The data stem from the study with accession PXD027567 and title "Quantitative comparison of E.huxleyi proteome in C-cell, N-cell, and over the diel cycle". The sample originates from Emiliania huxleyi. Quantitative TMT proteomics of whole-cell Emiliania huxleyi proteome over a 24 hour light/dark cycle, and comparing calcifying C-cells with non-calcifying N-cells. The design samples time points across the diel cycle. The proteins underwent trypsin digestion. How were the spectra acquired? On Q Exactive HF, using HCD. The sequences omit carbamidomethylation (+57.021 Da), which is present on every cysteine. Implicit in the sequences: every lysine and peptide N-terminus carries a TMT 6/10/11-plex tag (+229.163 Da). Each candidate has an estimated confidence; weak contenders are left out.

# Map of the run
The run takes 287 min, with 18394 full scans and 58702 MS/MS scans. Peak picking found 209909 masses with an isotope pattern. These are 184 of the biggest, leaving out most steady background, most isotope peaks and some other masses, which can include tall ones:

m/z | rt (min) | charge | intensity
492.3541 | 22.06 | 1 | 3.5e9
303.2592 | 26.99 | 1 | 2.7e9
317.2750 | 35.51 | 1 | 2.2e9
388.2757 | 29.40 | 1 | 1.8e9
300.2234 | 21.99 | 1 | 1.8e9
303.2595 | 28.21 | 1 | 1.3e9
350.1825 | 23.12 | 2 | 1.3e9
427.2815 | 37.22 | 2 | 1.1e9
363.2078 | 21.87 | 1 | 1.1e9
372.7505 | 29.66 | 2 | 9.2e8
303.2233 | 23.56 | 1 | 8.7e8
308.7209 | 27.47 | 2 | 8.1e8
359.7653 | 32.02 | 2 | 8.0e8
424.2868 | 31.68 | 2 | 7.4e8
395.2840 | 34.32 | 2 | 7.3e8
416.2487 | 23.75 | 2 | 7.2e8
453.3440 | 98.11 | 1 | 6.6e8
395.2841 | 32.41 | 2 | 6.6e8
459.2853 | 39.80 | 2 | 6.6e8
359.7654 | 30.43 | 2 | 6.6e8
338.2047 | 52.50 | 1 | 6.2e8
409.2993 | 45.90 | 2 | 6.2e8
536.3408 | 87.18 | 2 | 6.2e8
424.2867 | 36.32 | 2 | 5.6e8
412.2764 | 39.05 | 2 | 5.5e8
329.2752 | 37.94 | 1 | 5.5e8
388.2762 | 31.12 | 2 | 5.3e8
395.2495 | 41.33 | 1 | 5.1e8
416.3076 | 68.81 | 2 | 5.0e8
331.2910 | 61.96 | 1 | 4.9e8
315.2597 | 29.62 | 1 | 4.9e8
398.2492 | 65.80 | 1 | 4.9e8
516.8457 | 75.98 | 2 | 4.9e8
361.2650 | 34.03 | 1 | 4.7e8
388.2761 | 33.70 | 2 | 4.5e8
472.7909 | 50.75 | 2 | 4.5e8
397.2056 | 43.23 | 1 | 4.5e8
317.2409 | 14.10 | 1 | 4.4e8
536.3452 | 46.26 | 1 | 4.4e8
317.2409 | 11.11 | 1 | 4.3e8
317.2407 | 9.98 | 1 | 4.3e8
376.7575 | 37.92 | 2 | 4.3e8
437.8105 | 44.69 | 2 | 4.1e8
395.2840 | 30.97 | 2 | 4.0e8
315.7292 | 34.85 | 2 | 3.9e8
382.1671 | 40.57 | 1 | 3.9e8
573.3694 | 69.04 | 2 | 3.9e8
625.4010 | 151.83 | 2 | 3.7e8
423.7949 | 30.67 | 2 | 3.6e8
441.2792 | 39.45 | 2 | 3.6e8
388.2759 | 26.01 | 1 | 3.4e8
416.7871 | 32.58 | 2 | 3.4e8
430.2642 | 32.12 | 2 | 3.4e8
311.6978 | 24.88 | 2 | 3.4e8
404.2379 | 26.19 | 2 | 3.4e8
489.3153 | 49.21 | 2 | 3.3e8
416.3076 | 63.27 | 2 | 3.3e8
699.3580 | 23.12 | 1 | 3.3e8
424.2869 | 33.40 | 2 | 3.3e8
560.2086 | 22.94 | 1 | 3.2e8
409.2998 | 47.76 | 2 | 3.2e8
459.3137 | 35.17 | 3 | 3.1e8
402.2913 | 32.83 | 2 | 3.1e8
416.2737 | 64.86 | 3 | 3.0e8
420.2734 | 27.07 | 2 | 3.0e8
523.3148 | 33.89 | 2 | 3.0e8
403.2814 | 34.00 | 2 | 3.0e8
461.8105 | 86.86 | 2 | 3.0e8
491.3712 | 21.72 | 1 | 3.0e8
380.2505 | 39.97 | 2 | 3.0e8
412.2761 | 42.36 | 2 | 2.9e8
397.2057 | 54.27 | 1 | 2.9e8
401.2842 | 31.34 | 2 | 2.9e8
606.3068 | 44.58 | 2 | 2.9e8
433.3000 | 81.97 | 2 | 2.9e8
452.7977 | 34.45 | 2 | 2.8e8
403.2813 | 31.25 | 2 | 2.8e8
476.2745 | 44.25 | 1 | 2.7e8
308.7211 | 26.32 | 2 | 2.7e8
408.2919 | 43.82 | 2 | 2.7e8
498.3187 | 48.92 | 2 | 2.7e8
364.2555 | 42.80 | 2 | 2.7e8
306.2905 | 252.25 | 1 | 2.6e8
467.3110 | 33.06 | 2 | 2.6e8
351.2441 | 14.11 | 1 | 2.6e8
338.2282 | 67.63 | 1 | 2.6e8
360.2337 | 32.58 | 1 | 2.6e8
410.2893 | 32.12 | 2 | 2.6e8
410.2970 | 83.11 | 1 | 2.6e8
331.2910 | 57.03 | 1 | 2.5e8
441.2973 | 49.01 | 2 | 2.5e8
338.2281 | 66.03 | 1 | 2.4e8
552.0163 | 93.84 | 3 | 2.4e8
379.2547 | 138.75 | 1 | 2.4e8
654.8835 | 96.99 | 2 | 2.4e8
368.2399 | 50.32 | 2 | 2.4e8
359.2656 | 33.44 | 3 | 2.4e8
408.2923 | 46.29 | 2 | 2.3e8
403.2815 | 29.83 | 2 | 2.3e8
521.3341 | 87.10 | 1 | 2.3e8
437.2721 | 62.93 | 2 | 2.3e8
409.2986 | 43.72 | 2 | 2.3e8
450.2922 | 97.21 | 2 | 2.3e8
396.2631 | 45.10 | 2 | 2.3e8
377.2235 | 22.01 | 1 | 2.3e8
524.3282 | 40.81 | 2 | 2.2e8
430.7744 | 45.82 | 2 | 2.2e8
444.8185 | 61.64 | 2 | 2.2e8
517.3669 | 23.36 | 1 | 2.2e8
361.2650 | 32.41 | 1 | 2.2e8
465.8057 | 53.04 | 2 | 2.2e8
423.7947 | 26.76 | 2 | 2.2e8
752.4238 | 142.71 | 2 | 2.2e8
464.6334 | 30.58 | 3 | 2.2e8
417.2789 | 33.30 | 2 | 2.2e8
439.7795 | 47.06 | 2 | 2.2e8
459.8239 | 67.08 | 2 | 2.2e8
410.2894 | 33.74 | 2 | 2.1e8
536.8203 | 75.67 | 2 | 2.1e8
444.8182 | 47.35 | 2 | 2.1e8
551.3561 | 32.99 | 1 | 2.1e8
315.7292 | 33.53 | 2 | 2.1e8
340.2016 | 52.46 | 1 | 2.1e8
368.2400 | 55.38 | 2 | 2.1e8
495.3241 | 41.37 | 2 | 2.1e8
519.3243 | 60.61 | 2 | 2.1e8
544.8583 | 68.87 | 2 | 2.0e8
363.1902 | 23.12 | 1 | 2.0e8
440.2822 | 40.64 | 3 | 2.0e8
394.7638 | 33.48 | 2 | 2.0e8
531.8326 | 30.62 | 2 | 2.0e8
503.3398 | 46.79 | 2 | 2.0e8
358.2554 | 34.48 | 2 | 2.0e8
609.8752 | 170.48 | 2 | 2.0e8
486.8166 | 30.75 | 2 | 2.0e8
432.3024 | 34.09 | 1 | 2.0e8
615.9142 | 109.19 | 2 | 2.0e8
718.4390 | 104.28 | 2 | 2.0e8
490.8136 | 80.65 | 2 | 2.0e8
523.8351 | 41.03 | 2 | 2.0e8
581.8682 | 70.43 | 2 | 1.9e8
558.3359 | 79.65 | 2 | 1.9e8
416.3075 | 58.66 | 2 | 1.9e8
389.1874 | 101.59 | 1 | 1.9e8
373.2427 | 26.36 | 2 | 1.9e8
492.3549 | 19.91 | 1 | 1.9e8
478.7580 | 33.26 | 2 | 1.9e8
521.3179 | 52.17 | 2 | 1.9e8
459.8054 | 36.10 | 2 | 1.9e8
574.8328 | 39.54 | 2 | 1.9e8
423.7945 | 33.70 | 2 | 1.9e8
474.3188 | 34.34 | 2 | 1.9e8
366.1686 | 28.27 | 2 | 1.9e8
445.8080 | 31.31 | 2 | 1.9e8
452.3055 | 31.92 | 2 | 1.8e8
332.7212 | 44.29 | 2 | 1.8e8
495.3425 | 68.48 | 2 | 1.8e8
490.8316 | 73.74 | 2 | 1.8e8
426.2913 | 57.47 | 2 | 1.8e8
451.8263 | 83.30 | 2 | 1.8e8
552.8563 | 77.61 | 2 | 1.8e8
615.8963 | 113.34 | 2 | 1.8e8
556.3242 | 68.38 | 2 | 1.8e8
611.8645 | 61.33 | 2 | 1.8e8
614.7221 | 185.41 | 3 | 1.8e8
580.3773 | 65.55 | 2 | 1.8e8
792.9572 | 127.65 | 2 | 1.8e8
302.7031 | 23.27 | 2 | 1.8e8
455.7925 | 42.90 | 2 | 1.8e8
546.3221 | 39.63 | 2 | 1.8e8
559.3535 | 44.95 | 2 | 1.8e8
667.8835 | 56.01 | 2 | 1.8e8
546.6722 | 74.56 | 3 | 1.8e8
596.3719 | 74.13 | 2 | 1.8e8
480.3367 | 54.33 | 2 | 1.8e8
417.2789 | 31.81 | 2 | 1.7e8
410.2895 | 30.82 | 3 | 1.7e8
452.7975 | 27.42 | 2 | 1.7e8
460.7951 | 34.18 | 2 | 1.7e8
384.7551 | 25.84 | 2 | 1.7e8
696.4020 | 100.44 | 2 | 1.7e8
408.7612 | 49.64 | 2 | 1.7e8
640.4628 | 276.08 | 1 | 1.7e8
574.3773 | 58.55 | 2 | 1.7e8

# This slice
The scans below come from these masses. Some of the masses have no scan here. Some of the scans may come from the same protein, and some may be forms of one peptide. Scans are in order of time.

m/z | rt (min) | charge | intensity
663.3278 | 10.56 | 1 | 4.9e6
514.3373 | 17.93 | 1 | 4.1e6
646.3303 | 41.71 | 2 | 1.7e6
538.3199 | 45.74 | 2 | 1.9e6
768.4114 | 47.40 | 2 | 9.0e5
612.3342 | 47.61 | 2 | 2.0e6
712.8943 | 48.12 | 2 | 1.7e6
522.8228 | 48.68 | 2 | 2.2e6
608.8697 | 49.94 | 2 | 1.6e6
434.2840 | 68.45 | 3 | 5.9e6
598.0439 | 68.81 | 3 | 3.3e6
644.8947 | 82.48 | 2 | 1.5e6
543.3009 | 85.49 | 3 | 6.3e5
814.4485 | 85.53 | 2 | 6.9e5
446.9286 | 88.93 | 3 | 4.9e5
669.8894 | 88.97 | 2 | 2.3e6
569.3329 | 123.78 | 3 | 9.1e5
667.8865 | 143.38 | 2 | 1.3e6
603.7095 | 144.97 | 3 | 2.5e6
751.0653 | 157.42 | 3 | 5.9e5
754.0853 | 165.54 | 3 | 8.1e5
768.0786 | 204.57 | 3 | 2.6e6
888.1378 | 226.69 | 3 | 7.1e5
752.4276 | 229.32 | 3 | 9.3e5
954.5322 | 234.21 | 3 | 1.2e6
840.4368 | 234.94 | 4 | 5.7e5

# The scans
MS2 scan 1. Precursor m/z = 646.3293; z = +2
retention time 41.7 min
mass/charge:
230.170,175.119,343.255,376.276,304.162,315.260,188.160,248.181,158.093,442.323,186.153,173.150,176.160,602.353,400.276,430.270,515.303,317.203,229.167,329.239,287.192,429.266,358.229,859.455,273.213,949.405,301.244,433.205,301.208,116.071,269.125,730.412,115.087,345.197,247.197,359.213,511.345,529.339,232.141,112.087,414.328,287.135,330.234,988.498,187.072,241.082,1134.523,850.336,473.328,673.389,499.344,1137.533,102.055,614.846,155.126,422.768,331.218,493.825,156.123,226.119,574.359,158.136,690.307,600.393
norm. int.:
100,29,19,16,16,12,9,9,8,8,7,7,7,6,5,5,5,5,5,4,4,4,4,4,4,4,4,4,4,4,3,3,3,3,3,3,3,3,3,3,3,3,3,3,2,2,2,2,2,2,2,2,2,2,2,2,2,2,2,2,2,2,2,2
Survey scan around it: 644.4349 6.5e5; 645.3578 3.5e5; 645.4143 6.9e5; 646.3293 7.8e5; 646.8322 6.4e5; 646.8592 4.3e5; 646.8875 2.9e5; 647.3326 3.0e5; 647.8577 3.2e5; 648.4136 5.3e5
First choice: LVCAGEEER
Certainty: 99%
Lower-ranked matches: none close
Protein: Glutathione reductase (EMIHUDRAFT_63987, R1F7R8)
Peak identities: imm E = 102.055, imm R-NH3 = 112.087, y1-NH3 = 158.093, y1 = 175.119, intact tag = 230.170, y2-NH3 = 287.135, y2 = 304.162, a1 = 315.260, b1 = 343.255, a2 = 414.328, y3 = 433.205, b2 = 442.323, a3 = 574.359, b3 = 602.353, b4 = 673.389, y6 = 690.307, b5 = 730.412, y7 = 850.336, b6 = 859.455, y8 = 949.405, b7 = 988.498

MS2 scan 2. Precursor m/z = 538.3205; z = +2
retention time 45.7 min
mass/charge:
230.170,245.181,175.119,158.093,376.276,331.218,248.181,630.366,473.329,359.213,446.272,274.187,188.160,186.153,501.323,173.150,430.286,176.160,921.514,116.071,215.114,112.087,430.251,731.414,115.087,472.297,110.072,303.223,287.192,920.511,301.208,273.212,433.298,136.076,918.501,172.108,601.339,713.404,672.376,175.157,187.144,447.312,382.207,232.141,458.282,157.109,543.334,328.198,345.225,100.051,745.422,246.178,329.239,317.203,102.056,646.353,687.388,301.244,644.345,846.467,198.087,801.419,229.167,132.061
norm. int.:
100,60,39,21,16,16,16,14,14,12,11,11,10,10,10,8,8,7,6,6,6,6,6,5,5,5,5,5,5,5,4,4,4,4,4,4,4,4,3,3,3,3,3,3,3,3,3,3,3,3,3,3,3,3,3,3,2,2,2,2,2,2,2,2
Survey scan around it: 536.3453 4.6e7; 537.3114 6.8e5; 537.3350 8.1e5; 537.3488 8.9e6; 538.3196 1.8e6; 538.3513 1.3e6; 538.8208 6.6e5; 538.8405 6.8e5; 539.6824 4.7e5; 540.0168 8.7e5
First choice: TVAETLGR
Certainty: 95%
Lower-ranked matches: none close
Protein: Ca3427-like PBP 2 domain-containing protein (EHUX00137_LOCUS7359, A0A7S3RTG1)
Peak identities: imm E = 102.056, imm R-NH3 = 112.087, y1-H2O = 157.109, y1-NH3 = 158.093, y1 = 175.119, y2-NH3 = 215.114, intact tag = 230.170, y2 = 232.141, a1 = 303.223, y3-NH3 = 328.198, b1 = 331.218, y3 = 345.225, b2 = 430.286, y4 = 446.272, a3 = 473.329, b3 = 501.323, b4 = 630.366, y6 = 646.353, b5-H2O = 713.404, b5 = 731.414, y7 = 745.422

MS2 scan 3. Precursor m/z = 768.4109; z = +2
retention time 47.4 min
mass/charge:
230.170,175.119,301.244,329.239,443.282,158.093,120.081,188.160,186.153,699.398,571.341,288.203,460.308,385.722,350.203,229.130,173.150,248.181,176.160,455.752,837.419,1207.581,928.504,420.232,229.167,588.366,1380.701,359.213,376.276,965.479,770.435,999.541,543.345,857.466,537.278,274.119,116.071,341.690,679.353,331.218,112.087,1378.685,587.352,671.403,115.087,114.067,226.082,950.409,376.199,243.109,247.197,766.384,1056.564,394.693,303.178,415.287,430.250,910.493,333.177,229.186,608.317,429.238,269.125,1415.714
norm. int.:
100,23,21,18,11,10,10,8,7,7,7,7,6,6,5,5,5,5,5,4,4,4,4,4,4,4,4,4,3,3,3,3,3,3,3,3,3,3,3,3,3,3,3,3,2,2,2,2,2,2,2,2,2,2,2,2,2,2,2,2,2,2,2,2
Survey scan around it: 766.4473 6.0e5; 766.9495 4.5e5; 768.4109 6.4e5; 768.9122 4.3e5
First choice: VNQQASAAGSFAR
Certainty: 99%
Lower-ranked matches: none close
Protein: EF-hand domain-containing protein (EHUX00137_LOCUS34598, A0A7S3T9J3)
Peak identities: imm R-NH3 = 112.087, imm F = 120.081, y1-NH3 = 158.093, y1 = 175.119, y2-NH3 = 229.130, intact tag = 230.170, NQ internal = 243.109, a1 = 301.244, b1 = 329.239, y3-NH3 = 376.199, a2 = 415.287, b2 = 443.282, y5 = 537.278, a3 = 543.345, b3 = 571.341, y6 = 608.317, a4 = 671.403, y7 = 679.353, b4 = 699.398, y8 = 766.384, b5 = 770.435, y9 = 837.419, b6 = 857.466, b7-H2O = 910.493, b7 = 928.504, y10 = 965.479, b8 = 999.541, b9 = 1056.564, y12 = 1207.581

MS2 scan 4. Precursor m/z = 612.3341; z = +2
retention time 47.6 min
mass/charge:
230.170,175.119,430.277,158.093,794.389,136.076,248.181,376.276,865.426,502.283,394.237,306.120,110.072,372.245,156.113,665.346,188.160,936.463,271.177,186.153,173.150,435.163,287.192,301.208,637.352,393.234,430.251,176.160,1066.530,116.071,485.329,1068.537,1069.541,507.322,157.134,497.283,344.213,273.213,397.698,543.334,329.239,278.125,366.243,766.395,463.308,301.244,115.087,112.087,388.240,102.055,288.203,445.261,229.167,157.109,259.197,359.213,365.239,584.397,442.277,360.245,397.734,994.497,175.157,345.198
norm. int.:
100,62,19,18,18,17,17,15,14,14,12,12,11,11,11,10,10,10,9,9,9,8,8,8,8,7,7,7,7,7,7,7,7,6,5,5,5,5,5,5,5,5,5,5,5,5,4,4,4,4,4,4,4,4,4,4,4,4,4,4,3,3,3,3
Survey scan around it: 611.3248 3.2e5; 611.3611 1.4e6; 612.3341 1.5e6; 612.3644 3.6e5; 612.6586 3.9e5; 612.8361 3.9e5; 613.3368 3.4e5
First choice: GTGGYEAALR
Certainty: 99%
Lower-ranked matches: none close
Protein: EF-hand domain-containing protein (EHUX00137_LOCUS34598, A0A7S3T9J3)
Peak identities: imm E = 102.055, imm R-NH3 = 112.087, imm Y = 136.076, y1-H2O = 157.109, y1-NH3 = 158.093, y1 = 175.119, intact tag = 230.170, a1 = 259.197, y2-NH3 = 271.177, b1 = 287.192, y2 = 288.203, a2 = 360.245, b2 = 388.240, y4 = 430.277, b3 = 445.261, b4 = 502.283, a5 = 637.352, b5 = 665.346, a6 = 766.395, b6 = 794.389, b7 = 865.426, b8 = 936.463

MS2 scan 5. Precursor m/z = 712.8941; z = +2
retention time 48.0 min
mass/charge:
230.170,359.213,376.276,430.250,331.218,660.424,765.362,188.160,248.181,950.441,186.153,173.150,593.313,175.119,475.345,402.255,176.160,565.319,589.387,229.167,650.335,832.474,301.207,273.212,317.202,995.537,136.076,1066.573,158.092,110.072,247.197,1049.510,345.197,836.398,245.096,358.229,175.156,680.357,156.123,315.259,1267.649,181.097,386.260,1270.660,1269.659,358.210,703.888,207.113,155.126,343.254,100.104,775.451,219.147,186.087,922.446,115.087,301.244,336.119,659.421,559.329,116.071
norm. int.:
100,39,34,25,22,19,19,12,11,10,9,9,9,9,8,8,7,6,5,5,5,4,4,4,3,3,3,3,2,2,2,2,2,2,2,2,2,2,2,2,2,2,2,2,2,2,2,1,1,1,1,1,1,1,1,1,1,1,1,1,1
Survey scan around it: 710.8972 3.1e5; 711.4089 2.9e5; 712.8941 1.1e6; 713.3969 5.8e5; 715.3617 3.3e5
First choice: EAYGDANVK
Certainty: 99%
Lower-ranked matches: none close
Protein: Glutathione reductase (EMIHUDRAFT_63987, R1F7R8)
Peak identities: imm Y = 136.076, AN-CO internal = 158.092, AN internal = 186.087, intact tag = 230.170, a1 = 331.218, YGD internal = 336.119, b1 = 359.213, y1 = 376.276, a2 = 402.255, b2 = 430.250, y2 = 475.345, a3 = 565.319, y3 = 589.387, b3 = 593.313, b4 = 650.335, y4 = 660.424, precursor-H2O²⁺ = 703.888, b5 = 765.362, y5 = 775.451, y6 = 832.474, b6 = 836.398, a7 = 922.446, b7 = 950.441, y7 = 995.537, b8 = 1049.510, y8 = 1066.573

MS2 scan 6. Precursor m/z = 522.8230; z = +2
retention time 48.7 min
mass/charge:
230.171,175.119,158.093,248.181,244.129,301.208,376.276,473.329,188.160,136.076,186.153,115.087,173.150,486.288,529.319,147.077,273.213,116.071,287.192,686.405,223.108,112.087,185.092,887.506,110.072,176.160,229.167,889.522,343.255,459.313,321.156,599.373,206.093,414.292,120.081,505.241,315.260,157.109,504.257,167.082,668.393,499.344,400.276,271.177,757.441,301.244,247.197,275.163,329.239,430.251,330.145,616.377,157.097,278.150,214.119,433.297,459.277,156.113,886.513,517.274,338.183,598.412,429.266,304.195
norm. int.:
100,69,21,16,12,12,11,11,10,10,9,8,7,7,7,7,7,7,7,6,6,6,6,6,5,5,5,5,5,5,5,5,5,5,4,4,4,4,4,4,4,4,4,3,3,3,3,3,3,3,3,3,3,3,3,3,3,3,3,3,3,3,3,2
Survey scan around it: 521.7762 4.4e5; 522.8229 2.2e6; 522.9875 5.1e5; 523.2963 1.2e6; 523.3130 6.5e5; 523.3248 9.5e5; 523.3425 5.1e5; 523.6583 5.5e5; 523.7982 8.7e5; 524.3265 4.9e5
First choice: AQGISALR
Certainty: 85%
Lower-ranked matches: none close
Protein: Ribosome silencing factor (EMIHUDRAFT_59582, R1FDH4)
Peak identities: imm R-NH3 = 112.087, y1-H2O = 157.109, y1-NH3 = 158.093, y1 = 175.119, intact tag = 230.171, y2-NH3 = 271.177, a1 = 273.213, b1 = 301.208, b2 = 429.266, b3 = 486.288, b4 = 599.373, y6 = 616.377, b5-H2O = 668.393, b5 = 686.405, b6 = 757.441

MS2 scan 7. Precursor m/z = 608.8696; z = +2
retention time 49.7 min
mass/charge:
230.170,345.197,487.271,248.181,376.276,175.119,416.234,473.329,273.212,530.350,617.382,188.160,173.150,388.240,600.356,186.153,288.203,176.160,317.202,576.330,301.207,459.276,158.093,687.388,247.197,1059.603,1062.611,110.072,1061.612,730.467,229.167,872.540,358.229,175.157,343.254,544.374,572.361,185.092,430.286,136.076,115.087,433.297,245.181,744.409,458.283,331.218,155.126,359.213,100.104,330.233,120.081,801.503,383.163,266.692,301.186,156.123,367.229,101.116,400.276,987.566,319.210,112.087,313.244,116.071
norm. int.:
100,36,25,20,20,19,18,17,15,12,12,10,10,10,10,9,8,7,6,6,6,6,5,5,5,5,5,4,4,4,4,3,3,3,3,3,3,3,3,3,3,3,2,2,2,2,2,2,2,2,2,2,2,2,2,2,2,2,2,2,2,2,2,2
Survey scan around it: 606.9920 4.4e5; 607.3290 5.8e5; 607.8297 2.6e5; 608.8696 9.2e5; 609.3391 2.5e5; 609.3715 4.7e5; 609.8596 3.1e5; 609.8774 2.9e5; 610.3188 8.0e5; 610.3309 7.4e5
First choice: DAALSGPK
Certainty: 99%
Lower-ranked matches: none close
Protein: SAP domain-containing protein (EHUX00137_LOCUS29511, A0A7S3SZ38)
Peak identities: intact tag = 230.170, a1 = 317.202, b1 = 345.197, y1 = 376.276, a2 = 388.240, b2 = 416.234, a3 = 459.276, y2 = 473.329, b3 = 487.271, y3 = 530.350, a4 = 572.361, b4 = 600.356, y4 = 617.382, b5 = 687.388, y5 = 730.467, b6 = 744.409, y6 = 801.503, y7 = 872.540

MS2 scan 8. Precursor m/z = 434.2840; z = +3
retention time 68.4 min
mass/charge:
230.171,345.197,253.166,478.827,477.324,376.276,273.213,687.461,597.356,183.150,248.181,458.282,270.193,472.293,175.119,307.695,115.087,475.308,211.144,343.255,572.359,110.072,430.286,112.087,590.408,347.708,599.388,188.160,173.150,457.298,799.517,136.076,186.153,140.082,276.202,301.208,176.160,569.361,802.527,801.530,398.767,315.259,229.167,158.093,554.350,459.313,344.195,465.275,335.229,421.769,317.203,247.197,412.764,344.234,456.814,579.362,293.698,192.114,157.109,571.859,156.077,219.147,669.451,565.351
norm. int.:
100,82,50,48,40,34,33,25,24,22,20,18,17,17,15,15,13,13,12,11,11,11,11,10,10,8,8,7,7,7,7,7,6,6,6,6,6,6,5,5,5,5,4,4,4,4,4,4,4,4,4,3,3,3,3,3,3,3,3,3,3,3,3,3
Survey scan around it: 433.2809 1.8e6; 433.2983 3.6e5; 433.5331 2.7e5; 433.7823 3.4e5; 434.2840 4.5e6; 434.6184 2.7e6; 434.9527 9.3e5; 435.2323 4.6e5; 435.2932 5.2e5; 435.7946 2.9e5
First choice: DLRPLTK
Certainty: 99%
Lower-ranked matches: none close
Protein: Uncharacterized protein (EHUX00137_LOCUS11310, A0A7S3S0N5)
Peak identities: imm R-NH3 = 112.087, intact tag = 230.171, b3²⁺ = 307.695, a1 = 317.203, y4-H2O²⁺ = 335.229, y4²⁺ = 344.234, b1 = 345.197, b4-NH3²⁺ = 347.708, y1 = 376.276, b5²⁺ = 412.764, a2 = 430.286, b2 = 458.282, y2-H2O = 459.313, y2 = 477.324, y6²⁺ = 478.827, y3 = 590.408, b3-NH3 = 597.356, y4-H2O = 669.451, y4 = 687.461

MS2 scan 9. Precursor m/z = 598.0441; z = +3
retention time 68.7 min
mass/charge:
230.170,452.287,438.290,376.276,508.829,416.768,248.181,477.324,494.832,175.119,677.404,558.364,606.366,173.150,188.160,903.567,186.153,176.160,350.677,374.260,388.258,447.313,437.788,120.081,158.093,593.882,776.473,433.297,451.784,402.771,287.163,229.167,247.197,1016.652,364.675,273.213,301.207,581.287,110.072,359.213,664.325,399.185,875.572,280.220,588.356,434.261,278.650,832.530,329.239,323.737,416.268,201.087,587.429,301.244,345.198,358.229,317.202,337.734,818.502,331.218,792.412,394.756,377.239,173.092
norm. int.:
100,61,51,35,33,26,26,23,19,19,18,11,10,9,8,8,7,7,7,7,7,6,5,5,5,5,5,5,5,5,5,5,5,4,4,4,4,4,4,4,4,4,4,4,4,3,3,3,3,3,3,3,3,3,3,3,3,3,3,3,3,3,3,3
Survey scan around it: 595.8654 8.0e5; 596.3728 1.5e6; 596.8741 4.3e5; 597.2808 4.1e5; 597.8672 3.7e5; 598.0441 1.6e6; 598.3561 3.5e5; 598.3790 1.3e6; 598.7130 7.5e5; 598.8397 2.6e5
First choice: KSTGALVAETK
Certainty: 99%
Lower-ranked matches: none close
Protein: Uncharacterized protein (EHUX00137_LOCUS11310, A0A7S3S0N5)
Peak identities: intact tag = 230.170, b2²⁺ = 337.734, y1 = 376.276, b3²⁺ = 388.258, b4²⁺ = 416.768, b5²⁺ = 452.287, y2 = 477.324, b6²⁺ = 508.829, b7²⁺ = 558.364, b1 = 587.429, y3-H2O = 588.356, b8²⁺ = 593.882, y3 = 606.366, y4 = 677.404, y5 = 776.473, b4 = 832.530, a5 = 875.572, b5 = 903.567, b6 = 1016.652

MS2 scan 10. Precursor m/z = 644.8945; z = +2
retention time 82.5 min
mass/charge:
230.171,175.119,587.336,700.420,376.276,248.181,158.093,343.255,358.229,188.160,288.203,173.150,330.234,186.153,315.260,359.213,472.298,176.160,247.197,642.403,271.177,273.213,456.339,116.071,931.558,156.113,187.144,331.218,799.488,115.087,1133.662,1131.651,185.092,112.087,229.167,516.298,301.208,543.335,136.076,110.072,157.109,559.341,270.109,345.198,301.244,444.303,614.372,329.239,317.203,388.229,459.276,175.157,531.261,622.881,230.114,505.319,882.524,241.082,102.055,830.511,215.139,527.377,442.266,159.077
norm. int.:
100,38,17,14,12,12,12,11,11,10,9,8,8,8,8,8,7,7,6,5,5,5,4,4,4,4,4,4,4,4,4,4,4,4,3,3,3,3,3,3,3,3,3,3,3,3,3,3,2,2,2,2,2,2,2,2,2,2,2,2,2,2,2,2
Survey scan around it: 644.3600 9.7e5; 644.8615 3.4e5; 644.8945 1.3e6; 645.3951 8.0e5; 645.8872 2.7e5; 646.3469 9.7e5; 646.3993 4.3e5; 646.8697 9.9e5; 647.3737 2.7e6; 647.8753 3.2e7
First choice: QTGALVTTLR
Certainty: 99%
Lower-ranked matches: none close
Protein: p-aminobenzoic acid synthase (EHUX00137_LOCUS26898, A0A7S3STZ0)
Peak identities: imm R-NH3 = 112.087, y1-H2O = 157.109, y1-NH3 = 158.093, y1 = 175.119, TGA internal = 230.114, intact tag = 230.171, y2-NH3 = 271.177, y2 = 288.203, a1 = 330.234, b1 = 358.229, b2 = 459.276, b3 = 516.298, a4 = 559.341, b4 = 587.336, b5 = 700.420, b6 = 799.488, y8 = 830.511, b7-H2O = 882.524, y9 = 931.558

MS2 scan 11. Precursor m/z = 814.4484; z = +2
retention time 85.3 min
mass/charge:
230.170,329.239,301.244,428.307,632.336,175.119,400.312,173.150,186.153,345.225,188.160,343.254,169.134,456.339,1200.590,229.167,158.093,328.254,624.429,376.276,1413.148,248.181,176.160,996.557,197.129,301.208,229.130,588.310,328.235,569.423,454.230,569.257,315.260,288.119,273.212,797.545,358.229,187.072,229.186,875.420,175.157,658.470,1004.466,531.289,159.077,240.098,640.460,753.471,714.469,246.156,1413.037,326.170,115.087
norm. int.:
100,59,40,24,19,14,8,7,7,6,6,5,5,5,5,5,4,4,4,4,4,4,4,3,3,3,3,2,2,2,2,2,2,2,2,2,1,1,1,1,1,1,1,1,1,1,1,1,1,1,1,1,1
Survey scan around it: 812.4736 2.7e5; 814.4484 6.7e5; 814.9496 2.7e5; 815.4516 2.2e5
First choice: VVPVEQDTGEVAR
Certainty: 99%
Lower-ranked matches: none close
Protein: non-specific serine/threonine protein kinase (EMIHUDRAFT_464243, R1C5Q2)
Peak identities: y1-NH3 = 158.093, TG internal = 159.077, VP-CO internal = 169.134, y1 = 175.119, GE internal = 187.072, VP internal = 197.129, y2-NH3 = 229.130, intact tag = 230.170, y2 = 246.156, TGE internal = 288.119, a1 = 301.244, PVE internal = 326.170, b1 = 329.239, y3 = 345.225, a2 = 400.312, b2 = 428.307, PVEQ internal = 454.230, y5 = 531.289, PVEQD internal = 569.257, b4 = 624.429, y6 = 632.336, b5 = 753.471, y8 = 875.420, b7 = 996.557, y9 = 1004.466, y11 = 1200.590

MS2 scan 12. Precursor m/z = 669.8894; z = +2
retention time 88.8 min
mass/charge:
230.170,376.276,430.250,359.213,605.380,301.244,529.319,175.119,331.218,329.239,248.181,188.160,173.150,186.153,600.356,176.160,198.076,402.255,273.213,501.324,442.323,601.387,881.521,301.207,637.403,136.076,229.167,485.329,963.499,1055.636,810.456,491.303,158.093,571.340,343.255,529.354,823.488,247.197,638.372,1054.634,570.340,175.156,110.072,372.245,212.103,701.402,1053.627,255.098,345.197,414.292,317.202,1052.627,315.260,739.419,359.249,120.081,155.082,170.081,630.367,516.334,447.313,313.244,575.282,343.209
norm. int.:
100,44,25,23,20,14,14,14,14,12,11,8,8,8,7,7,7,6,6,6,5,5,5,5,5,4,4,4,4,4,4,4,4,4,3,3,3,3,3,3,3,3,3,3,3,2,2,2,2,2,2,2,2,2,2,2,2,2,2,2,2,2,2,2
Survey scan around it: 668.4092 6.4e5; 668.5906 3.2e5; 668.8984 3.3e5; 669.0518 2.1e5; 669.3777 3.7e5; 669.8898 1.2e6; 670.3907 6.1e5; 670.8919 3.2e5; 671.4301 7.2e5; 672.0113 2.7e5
First choice: EAVATFDK
Certainty: 99%
Lower-ranked matches: none close
Protein: Uncharacterized protein (EHUX00137_LOCUS11310, A0A7S3S0N5)
Peak identities: imm F = 120.081, intact tag = 230.170, a1 = 331.218, b1 = 359.213, y1-NH3 = 359.249, y1 = 376.276, a2 = 402.255, b2 = 430.250, y2 = 491.303, a3 = 501.324, b3 = 529.319, b4 = 600.356, y3 = 638.372, b5 = 701.402, y4 = 739.419, y5 = 810.456, b7 = 963.499

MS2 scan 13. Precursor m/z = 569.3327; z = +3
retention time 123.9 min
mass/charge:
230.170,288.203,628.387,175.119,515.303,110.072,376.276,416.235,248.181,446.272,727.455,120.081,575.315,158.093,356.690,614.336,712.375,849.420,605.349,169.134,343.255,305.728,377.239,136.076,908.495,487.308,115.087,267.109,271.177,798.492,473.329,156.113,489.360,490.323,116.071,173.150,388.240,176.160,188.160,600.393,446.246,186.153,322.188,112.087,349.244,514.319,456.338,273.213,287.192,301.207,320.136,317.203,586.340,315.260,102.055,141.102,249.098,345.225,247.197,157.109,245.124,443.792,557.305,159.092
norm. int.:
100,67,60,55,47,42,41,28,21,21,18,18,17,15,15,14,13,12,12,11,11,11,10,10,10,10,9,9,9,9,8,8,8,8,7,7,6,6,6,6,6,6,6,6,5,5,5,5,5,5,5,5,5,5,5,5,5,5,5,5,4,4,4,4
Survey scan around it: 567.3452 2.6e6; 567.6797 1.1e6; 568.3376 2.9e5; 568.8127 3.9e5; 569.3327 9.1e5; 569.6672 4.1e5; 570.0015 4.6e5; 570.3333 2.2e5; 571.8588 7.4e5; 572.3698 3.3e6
First choice: GEVLVAPVHEALSR
Certainty: 99%
Lower-ranked matches: none close
Protein: p-aminobenzoic acid synthase (EHUX00137_LOCUS26898, A0A7S3STZ0)
Peak identities: imm E = 102.055, imm H = 110.072, imm R-NH3 = 112.087, y1-H2O = 157.109, y1-NH3 = 158.093, y1 = 175.119, intact tag = 230.170, y2-NH3 = 245.124, HE-H2O internal = 249.098, HE internal = 267.109, b1 = 287.192, y6²⁺ = 356.690, a2 = 388.240, b2 = 416.235, y4 = 446.272, a3 = 487.308, b3 = 515.303, y5-H2O = 557.305, y5 = 575.315, a4 = 600.393, b4 = 628.387, y6 = 712.375, b5 = 727.455, b6 = 798.492, y8 = 908.495

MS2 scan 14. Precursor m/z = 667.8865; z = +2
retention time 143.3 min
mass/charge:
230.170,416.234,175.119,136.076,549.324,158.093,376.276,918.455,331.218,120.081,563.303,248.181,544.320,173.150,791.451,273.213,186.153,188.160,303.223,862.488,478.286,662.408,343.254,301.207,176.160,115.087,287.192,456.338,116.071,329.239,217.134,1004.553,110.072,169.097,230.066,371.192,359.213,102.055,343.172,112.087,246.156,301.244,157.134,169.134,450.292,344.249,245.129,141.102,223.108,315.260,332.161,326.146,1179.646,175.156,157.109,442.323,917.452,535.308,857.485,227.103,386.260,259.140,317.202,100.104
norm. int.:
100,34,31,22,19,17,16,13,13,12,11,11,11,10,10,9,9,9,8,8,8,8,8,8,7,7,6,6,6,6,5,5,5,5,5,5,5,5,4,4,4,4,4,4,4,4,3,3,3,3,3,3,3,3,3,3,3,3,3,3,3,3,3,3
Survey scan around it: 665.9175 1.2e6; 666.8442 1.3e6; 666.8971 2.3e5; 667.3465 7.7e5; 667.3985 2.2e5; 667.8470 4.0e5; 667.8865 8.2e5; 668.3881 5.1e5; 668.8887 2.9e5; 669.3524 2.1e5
First choice: TFAIEALNAR
Certainty: 99%
Lower-ranked matches: none close
Protein: p-aminobenzoic acid synthase (EHUX00137_LOCUS26898, A0A7S3STZ0)
Peak identities: imm E = 102.055, imm R-NH3 = 112.087, imm F = 120.081, y1-H2O = 157.109, y1-NH3 = 158.093, y1 = 175.119, intact tag = 230.170, y2 = 246.156, a1 = 303.223, b1 = 331.218, y3-NH3 = 343.172, a2 = 450.292, b2 = 478.286, y5 = 544.320, b3 = 549.324, b4 = 662.408, b5 = 791.451, y8 = 857.485, b6 = 862.488, y9 = 1004.553

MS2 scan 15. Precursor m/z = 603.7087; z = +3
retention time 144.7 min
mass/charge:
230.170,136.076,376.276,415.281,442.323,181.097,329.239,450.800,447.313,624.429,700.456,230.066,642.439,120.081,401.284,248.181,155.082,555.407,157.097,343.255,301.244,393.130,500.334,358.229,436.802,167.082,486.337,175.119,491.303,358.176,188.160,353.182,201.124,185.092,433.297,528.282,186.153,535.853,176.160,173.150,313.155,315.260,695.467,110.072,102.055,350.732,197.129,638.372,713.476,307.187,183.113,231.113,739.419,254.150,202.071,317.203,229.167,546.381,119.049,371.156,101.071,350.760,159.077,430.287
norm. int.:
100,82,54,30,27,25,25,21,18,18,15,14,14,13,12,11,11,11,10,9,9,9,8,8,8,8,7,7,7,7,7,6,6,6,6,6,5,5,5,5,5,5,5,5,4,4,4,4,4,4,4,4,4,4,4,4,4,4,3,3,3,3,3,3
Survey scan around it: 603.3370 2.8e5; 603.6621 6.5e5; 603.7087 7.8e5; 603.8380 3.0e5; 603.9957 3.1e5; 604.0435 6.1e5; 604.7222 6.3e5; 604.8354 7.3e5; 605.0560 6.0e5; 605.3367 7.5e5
Compared with scan 12, this peptide measures about 470.34 Da heavier. The peaks in common include that scan's y1, y2, y3 and y4.
First choice: LKEAVATFDK
Certainty: 99%
Lower-ranked matches: none close
Protein: Uncharacterized protein (EHUX00137_LOCUS11310, A0A7S3S0N5)
Peak identities: imm E = 102.055, imm F = 120.081, intact tag = 230.170, a1 = 315.260, b1 = 343.255, b2²⁺ = 350.760, y1 = 376.276, b3²⁺ = 415.281, b4²⁺ = 450.800, y2 = 491.303, b5²⁺ = 500.334, b6²⁺ = 535.853, y3 = 638.372, y4 = 739.419

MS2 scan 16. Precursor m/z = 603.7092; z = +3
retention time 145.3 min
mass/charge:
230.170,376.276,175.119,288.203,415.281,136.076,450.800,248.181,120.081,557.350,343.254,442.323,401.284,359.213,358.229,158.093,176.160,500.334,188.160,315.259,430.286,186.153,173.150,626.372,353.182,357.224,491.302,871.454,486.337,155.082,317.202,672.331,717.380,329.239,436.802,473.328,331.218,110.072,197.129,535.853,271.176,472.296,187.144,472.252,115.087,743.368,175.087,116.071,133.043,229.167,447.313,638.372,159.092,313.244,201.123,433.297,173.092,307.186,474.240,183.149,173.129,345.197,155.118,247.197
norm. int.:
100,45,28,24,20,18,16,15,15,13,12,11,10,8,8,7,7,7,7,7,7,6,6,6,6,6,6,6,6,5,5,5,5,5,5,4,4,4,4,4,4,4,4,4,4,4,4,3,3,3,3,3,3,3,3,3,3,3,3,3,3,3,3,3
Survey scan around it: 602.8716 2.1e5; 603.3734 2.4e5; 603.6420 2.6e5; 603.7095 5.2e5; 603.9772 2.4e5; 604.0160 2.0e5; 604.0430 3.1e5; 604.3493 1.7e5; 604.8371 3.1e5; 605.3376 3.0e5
The same precursor as scan 15. Shared peaks include scan 15's b1, b3²⁺, b4²⁺, b5²⁺, b6²⁺, y1, y2 and y3.
First choice: LKEAVATFDK
Certainty: 99%
Lower-ranked matches: none close
Protein: Uncharacterized protein (EHUX00137_LOCUS11310, A0A7S3S0N5)
Peak identities: imm F = 120.081, intact tag = 230.170, a1 = 315.259, b1 = 343.254, y1 = 376.276, b3²⁺ = 415.281, b4²⁺ = 450.800, y2 = 491.302, b5²⁺ = 500.334, b6²⁺ = 535.853, y3 = 638.372

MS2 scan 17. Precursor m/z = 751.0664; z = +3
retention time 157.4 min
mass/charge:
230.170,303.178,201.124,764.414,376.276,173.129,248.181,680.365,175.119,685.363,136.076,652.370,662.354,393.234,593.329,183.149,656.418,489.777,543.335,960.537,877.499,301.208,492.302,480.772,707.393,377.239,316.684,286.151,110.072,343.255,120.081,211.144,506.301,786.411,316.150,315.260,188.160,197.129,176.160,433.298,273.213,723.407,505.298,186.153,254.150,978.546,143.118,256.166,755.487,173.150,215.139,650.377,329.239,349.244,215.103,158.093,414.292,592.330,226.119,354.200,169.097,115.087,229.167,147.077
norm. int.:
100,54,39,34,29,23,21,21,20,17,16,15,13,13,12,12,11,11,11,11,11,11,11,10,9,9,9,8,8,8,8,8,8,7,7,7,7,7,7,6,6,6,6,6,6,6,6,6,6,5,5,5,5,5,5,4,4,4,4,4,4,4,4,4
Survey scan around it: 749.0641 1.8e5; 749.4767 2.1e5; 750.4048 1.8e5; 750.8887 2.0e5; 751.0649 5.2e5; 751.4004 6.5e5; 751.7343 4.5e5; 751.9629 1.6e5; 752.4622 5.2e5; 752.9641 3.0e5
First choice: YVTGGGITVDSSVTPLGDQR
Certainty: 99%
Lower-ranked matches: none close
Protein: p-aminobenzoic acid synthase (EHUX00137_LOCUS26898, A0A7S3STZ0)
Peak identities: imm Y = 136.076, y1-NH3 = 158.093, y1 = 175.119, intact tag = 230.170, y2-NH3 = 286.151, y2 = 303.178, TVD internal = 316.150, b1 = 393.234, b2 = 492.302, b4 = 650.377, y6 = 685.363, b5 = 707.393, b6 = 764.414, y7 = 786.411, b7 = 877.499, b8-H2O = 960.537, b8 = 978.546

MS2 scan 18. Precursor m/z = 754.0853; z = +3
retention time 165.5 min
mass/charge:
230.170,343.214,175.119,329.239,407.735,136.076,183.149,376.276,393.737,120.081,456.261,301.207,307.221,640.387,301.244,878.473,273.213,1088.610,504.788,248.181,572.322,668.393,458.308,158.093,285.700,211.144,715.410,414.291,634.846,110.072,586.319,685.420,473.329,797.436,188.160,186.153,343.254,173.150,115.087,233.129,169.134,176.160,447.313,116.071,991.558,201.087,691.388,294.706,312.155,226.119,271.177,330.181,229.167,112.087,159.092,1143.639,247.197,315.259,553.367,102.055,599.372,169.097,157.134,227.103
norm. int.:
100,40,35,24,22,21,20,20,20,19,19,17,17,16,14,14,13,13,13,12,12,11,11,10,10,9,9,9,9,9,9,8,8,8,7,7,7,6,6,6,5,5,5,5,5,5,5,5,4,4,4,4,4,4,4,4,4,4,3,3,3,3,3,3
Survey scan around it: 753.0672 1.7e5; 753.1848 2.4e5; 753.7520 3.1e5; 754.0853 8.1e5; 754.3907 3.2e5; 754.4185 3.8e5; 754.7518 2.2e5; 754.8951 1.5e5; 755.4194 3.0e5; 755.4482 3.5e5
First choice: ALRDEPPYPLYGAEVAIR with an M+1 precursor
Certainty: 99%
Lower-ranked matches: none close
Protein: EF-hand domain-containing protein (EHUX00137_LOCUS34598, A0A7S3T9J3)
Peak identities: imm E = 102.055, imm R-NH3 = 112.087, imm Y = 136.076, y1-NH3 = 158.093, y1 = 175.119, PL-CO internal = 183.149, AE internal = 201.087, PL internal = 211.144, EP internal = 227.103, intact tag = 230.170, y2-NH3 = 271.177, a1 = 273.213, b3²⁺ = 285.700, b1 = 301.207, b4²⁺ = 343.214, b5²⁺ = 407.735, b2 = 414.291, b6²⁺ = 456.261, y4 = 458.308, b7²⁺ = 504.788, b3-NH3 = 553.367, b8²⁺ = 586.319, b9²⁺ = 634.846, b4-NH3 = 668.393, b4 = 685.420, b10²⁺ = 691.388, y7 = 715.410, b5-NH3 = 797.436, y8 = 878.473, y9 = 991.558, y10 = 1088.610

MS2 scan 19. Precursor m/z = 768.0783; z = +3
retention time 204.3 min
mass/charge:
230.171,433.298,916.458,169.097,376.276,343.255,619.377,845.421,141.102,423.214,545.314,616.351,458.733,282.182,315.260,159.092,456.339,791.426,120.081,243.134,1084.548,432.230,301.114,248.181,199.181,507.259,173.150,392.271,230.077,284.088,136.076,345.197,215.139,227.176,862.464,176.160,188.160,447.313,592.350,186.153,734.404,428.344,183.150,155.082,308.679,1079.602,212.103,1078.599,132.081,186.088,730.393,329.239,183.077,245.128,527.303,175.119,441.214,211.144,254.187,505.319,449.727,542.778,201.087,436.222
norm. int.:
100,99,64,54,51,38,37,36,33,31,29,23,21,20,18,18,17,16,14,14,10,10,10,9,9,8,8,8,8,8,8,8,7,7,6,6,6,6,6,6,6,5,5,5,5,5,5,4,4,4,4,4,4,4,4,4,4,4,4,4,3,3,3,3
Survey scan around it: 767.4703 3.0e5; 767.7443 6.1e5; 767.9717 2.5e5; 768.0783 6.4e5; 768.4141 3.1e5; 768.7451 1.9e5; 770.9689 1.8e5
First choice: DSLANDAPALLEAGDWGK with an M+1 precursor
Certainty: 99%
Lower-ranked matches: none close
Protein: Uncharacterized protein (EHUX00137_LOCUS11310, A0A7S3S0N5)
Peak identities: AP-CO internal = 141.102, imm W = 159.092, AP internal = 169.097, EA-H2O internal = 183.077, AN internal = 186.088, LL-CO internal = 199.181, EA internal = 201.087, LE-CO internal = 215.139, LL internal = 227.176, ND internal = 230.077, intact tag = 230.171, LE internal = 243.134, PAL internal = 282.182, AND internal = 301.114, b1 = 345.197, y1 = 376.276, b2 = 432.230, y2 = 433.298, b3-H2O = 527.303, b3 = 545.314, b4 = 616.351, y3 = 619.377, b5 = 730.393, y4 = 734.404, y5 = 791.426, b6 = 845.421, y6 = 862.464, b7 = 916.458, b9 = 1084.548

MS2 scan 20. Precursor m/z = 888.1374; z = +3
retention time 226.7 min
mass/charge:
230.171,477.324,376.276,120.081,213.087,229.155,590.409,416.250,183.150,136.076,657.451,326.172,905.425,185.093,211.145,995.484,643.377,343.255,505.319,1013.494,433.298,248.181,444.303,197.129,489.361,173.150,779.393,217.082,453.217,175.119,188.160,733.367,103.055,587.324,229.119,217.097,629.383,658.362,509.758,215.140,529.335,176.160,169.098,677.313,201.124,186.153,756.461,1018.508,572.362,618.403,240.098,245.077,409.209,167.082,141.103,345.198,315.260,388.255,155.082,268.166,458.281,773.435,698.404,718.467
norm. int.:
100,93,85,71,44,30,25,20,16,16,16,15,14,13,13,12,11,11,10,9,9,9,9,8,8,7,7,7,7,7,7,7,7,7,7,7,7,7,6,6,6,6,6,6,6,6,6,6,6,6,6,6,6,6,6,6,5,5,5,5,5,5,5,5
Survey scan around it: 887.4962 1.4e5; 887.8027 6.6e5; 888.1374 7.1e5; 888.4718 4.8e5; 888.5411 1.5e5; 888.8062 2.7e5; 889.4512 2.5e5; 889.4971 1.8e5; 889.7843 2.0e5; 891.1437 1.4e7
First choice: not identified

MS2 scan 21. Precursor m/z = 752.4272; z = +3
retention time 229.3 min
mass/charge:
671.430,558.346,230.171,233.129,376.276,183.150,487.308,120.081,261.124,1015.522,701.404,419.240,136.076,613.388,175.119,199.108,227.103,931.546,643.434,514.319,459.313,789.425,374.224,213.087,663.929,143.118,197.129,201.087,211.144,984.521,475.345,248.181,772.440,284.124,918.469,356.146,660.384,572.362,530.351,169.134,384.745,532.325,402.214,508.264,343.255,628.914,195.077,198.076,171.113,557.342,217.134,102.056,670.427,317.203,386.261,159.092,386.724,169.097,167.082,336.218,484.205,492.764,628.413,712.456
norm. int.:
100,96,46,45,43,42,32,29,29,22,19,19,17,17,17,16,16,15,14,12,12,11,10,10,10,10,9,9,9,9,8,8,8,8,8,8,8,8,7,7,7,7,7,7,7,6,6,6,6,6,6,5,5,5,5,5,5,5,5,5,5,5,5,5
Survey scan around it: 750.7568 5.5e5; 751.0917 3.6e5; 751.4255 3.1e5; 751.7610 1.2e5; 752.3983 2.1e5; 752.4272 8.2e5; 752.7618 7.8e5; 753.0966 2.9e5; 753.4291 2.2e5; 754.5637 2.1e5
First choice: SGLALPYVPLPEEQLPFR
Certainty: 99%
Lower-ranked matches: none close
Protein: p-aminobenzoic acid synthase (EHUX00137_LOCUS26898, A0A7S3STZ0)
Peak identities: imm E = 102.056, imm F = 120.081, imm Y = 136.076, GL-CO internal = 143.118, VP-CO internal = 169.134, GL internal = 171.113, y1 = 175.119, LP-CO internal = 183.150, VP internal = 197.129, PE-CO internal = 199.108, LP internal = 211.144, PE internal = 227.103, intact tag = 230.171, PY-CO internal = 233.129, PY internal = 261.124, b1 = 317.203, PEE internal = 356.146, b2 = 374.224, y3-NH3 = 402.214, y3 = 419.240, a3 = 459.313, PEEQ internal = 484.205, b3 = 487.308, y8²⁺ = 508.264, a4 = 530.351, y4 = 532.325, b4 = 558.346, a5 = 643.434, y5 = 660.384, b5 = 671.430, y6 = 789.425, y7 = 918.469, b7 = 931.546, y8 = 1015.522

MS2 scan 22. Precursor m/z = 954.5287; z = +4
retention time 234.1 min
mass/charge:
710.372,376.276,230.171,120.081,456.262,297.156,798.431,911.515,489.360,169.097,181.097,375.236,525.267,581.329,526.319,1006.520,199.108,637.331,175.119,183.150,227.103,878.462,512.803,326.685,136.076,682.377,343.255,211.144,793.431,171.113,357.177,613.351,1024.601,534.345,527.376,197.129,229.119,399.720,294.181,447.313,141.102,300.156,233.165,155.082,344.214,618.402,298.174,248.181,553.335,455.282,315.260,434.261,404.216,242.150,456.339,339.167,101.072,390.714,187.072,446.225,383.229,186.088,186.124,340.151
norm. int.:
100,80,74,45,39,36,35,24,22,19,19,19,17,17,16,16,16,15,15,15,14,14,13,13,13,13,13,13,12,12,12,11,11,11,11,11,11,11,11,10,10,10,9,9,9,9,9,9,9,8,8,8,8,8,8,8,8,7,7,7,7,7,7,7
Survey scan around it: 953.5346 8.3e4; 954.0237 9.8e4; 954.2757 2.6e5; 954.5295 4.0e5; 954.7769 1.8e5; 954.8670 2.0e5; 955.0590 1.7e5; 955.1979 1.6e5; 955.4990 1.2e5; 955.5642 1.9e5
First choice: FGFEPAQLDALQPTLAVLSPGPGKPADFDLSR with an M+2 precursor
Certainty: 90%
Lower-ranked matches: none close
Protein: p-aminobenzoic acid synthase (EHUX00137_LOCUS26898, A0A7S3STZ0)
Peak identities: imm Q = 101.072, imm F = 120.081, y1 = 175.119, intact tag = 230.171, PAQ internal = 297.156, LSP internal = 298.174, LDA internal = 300.156, SPGP internal = 339.167, QLD internal = 357.177, y3 = 375.236, PTLA internal = 383.229, b2 = 434.261, PAQLD internal = 525.267, a3 = 553.335, b3 = 581.329, y5 = 637.331, a4 = 682.377, b4 = 710.372, y13²⁺ = 793.431, b6 = 878.462, b7 = 1006.520

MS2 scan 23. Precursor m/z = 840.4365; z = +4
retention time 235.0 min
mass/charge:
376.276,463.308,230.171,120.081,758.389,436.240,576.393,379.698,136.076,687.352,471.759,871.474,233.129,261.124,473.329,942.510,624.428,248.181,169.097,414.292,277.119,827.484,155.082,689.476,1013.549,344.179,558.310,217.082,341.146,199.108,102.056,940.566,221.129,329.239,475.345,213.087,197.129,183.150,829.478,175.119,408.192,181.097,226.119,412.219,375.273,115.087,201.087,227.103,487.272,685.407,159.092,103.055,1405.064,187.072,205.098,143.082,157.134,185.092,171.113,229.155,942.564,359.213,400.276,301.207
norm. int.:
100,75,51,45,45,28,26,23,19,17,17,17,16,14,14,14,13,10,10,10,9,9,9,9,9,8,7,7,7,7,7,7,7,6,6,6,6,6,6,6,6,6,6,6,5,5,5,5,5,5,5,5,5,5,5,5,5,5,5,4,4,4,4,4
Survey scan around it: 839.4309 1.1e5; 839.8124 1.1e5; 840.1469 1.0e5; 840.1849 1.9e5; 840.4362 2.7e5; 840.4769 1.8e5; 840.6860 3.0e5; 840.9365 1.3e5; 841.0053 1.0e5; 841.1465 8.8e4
First choice: EQAEALAAATDTDGDGAITFGEFSALLSK with an M+1 precursor
Certainty: 90%
Lower-ranked matches: none close
Protein: EF-hand domain-containing protein (EHUX00137_LOCUS34598, A0A7S3T9J3)
Peak identities: imm E = 102.056, AA-CO internal = 115.087, imm F = 120.081, AA internal = 143.082, GE internal = 187.072, AE internal = 201.087, FG internal = 205.098, TD internal = 217.082, intact tag = 230.171, EF internal = 277.119, b1 = 359.213, y1 = 376.276, y2 = 463.308, b2 = 487.272, b3 = 558.310, y3 = 576.393, b4 = 687.352, y4 = 689.476, b5 = 758.389, b6 = 871.474, b7 = 942.510, b8 = 1013.549

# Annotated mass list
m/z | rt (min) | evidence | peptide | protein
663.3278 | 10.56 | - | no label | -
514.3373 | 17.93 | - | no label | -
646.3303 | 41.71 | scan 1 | LVCAGEEER | Glutathione reductase (R1F7R8)
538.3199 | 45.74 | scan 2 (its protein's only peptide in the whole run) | TVAETLGR | Ca3427-like PBP 2 domain-containing protein (A0A7S3RTG1) (rests on one peptide)
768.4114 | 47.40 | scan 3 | VNQQASAAGSFAR | EF-hand domain-containing protein (A0A7S3T9J3)
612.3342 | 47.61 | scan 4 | GTGGYEAALR | EF-hand domain-containing protein (A0A7S3T9J3)
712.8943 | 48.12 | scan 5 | EAYGDANVK | Glutathione reductase (R1F7R8)
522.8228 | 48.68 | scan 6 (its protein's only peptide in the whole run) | AQGISALR | Ribosome silencing factor (R1FDH4) (rests on one peptide)
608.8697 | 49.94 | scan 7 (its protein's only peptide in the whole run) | DAALSGPK | SAP domain-containing protein (A0A7S3SZ38) (rests on one peptide)
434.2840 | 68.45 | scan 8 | DLRPLTK | Uncharacterized protein (A0A7S3S0N5)
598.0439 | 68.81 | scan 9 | KSTGALVAETK | Uncharacterized protein (A0A7S3S0N5)
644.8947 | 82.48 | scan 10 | QTGALVTTLR | p-aminobenzoic acid synthase (A0A7S3STZ0)
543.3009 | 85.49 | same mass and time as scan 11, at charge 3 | VVPVEQDTGEVAR | non-specific serine/threonine protein kinase (R1C5Q2)
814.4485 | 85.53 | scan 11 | VVPVEQDTGEVAR | non-specific serine/threonine protein kinase (R1C5Q2)
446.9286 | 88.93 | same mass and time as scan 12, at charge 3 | EAVATFDK | Uncharacterized protein (A0A7S3S0N5)
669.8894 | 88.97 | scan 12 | EAVATFDK | Uncharacterized protein (A0A7S3S0N5)
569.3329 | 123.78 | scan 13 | GEVLVAPVHEALSR | p-aminobenzoic acid synthase (A0A7S3STZ0)
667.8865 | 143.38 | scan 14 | TFAIEALNAR | p-aminobenzoic acid synthase (A0A7S3STZ0)
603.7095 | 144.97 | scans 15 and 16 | LKEAVATFDK | Uncharacterized protein (A0A7S3S0N5)
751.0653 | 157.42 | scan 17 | YVTGGGITVDSSVTPLGDQR | p-aminobenzoic acid synthase (A0A7S3STZ0)
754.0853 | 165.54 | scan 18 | ALRDEPPYPLYGAEVAIR with an M+1 precursor | EF-hand domain-containing protein (A0A7S3T9J3)
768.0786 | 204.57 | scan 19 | DSLANDAPALLEAGDWGK with an M+1 precursor | Uncharacterized protein (A0A7S3S0N5)
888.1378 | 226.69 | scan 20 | no label | -
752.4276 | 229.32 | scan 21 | SGLALPYVPLPEEQLPFR | p-aminobenzoic acid synthase (A0A7S3STZ0)
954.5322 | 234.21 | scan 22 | FGFEPAQLDALQPTLAVLSPGPGKPADFDLSR with an M+2 precursor | p-aminobenzoic acid synthase (A0A7S3STZ0)
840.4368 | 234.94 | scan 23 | EQAEALAAATDTDGDGAITFGEFSALLSK with an M+1 precursor | EF-hand domain-containing protein (A0A7S3T9J3)

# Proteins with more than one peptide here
- Scans 1 and 5: 2 peptides of Glutathione reductase (EMIHUDRAFT_63987, R1F7R8). These scans cover residues 388-396 and 422-430 of its 500 residues.
- Scans 3, 4, 18 and 23: 4 peptides of EF-hand domain-containing protein (EHUX00137_LOCUS34598, A0A7S3T9J3). These scans cover residues 85-94, 242-283 and 309-326 of its 368 residues.
- Scans 8, 9, 12, 15, 16 and 19: 5 peptides of Uncharacterized protein (EHUX00137_LOCUS11310, A0A7S3S0N5). These scans cover residues 96-113, 123-133, 135-141 and 197-206 of its 212 residues.
- Scans 10, 13, 14, 17, 21 and 22: 6 peptides of p-aminobenzoic acid synthase (EHUX00137_LOCUS26898, A0A7S3STZ0). These scans cover residues 42-61, 109-132, 260-277 and 602-643 of its 774 residues.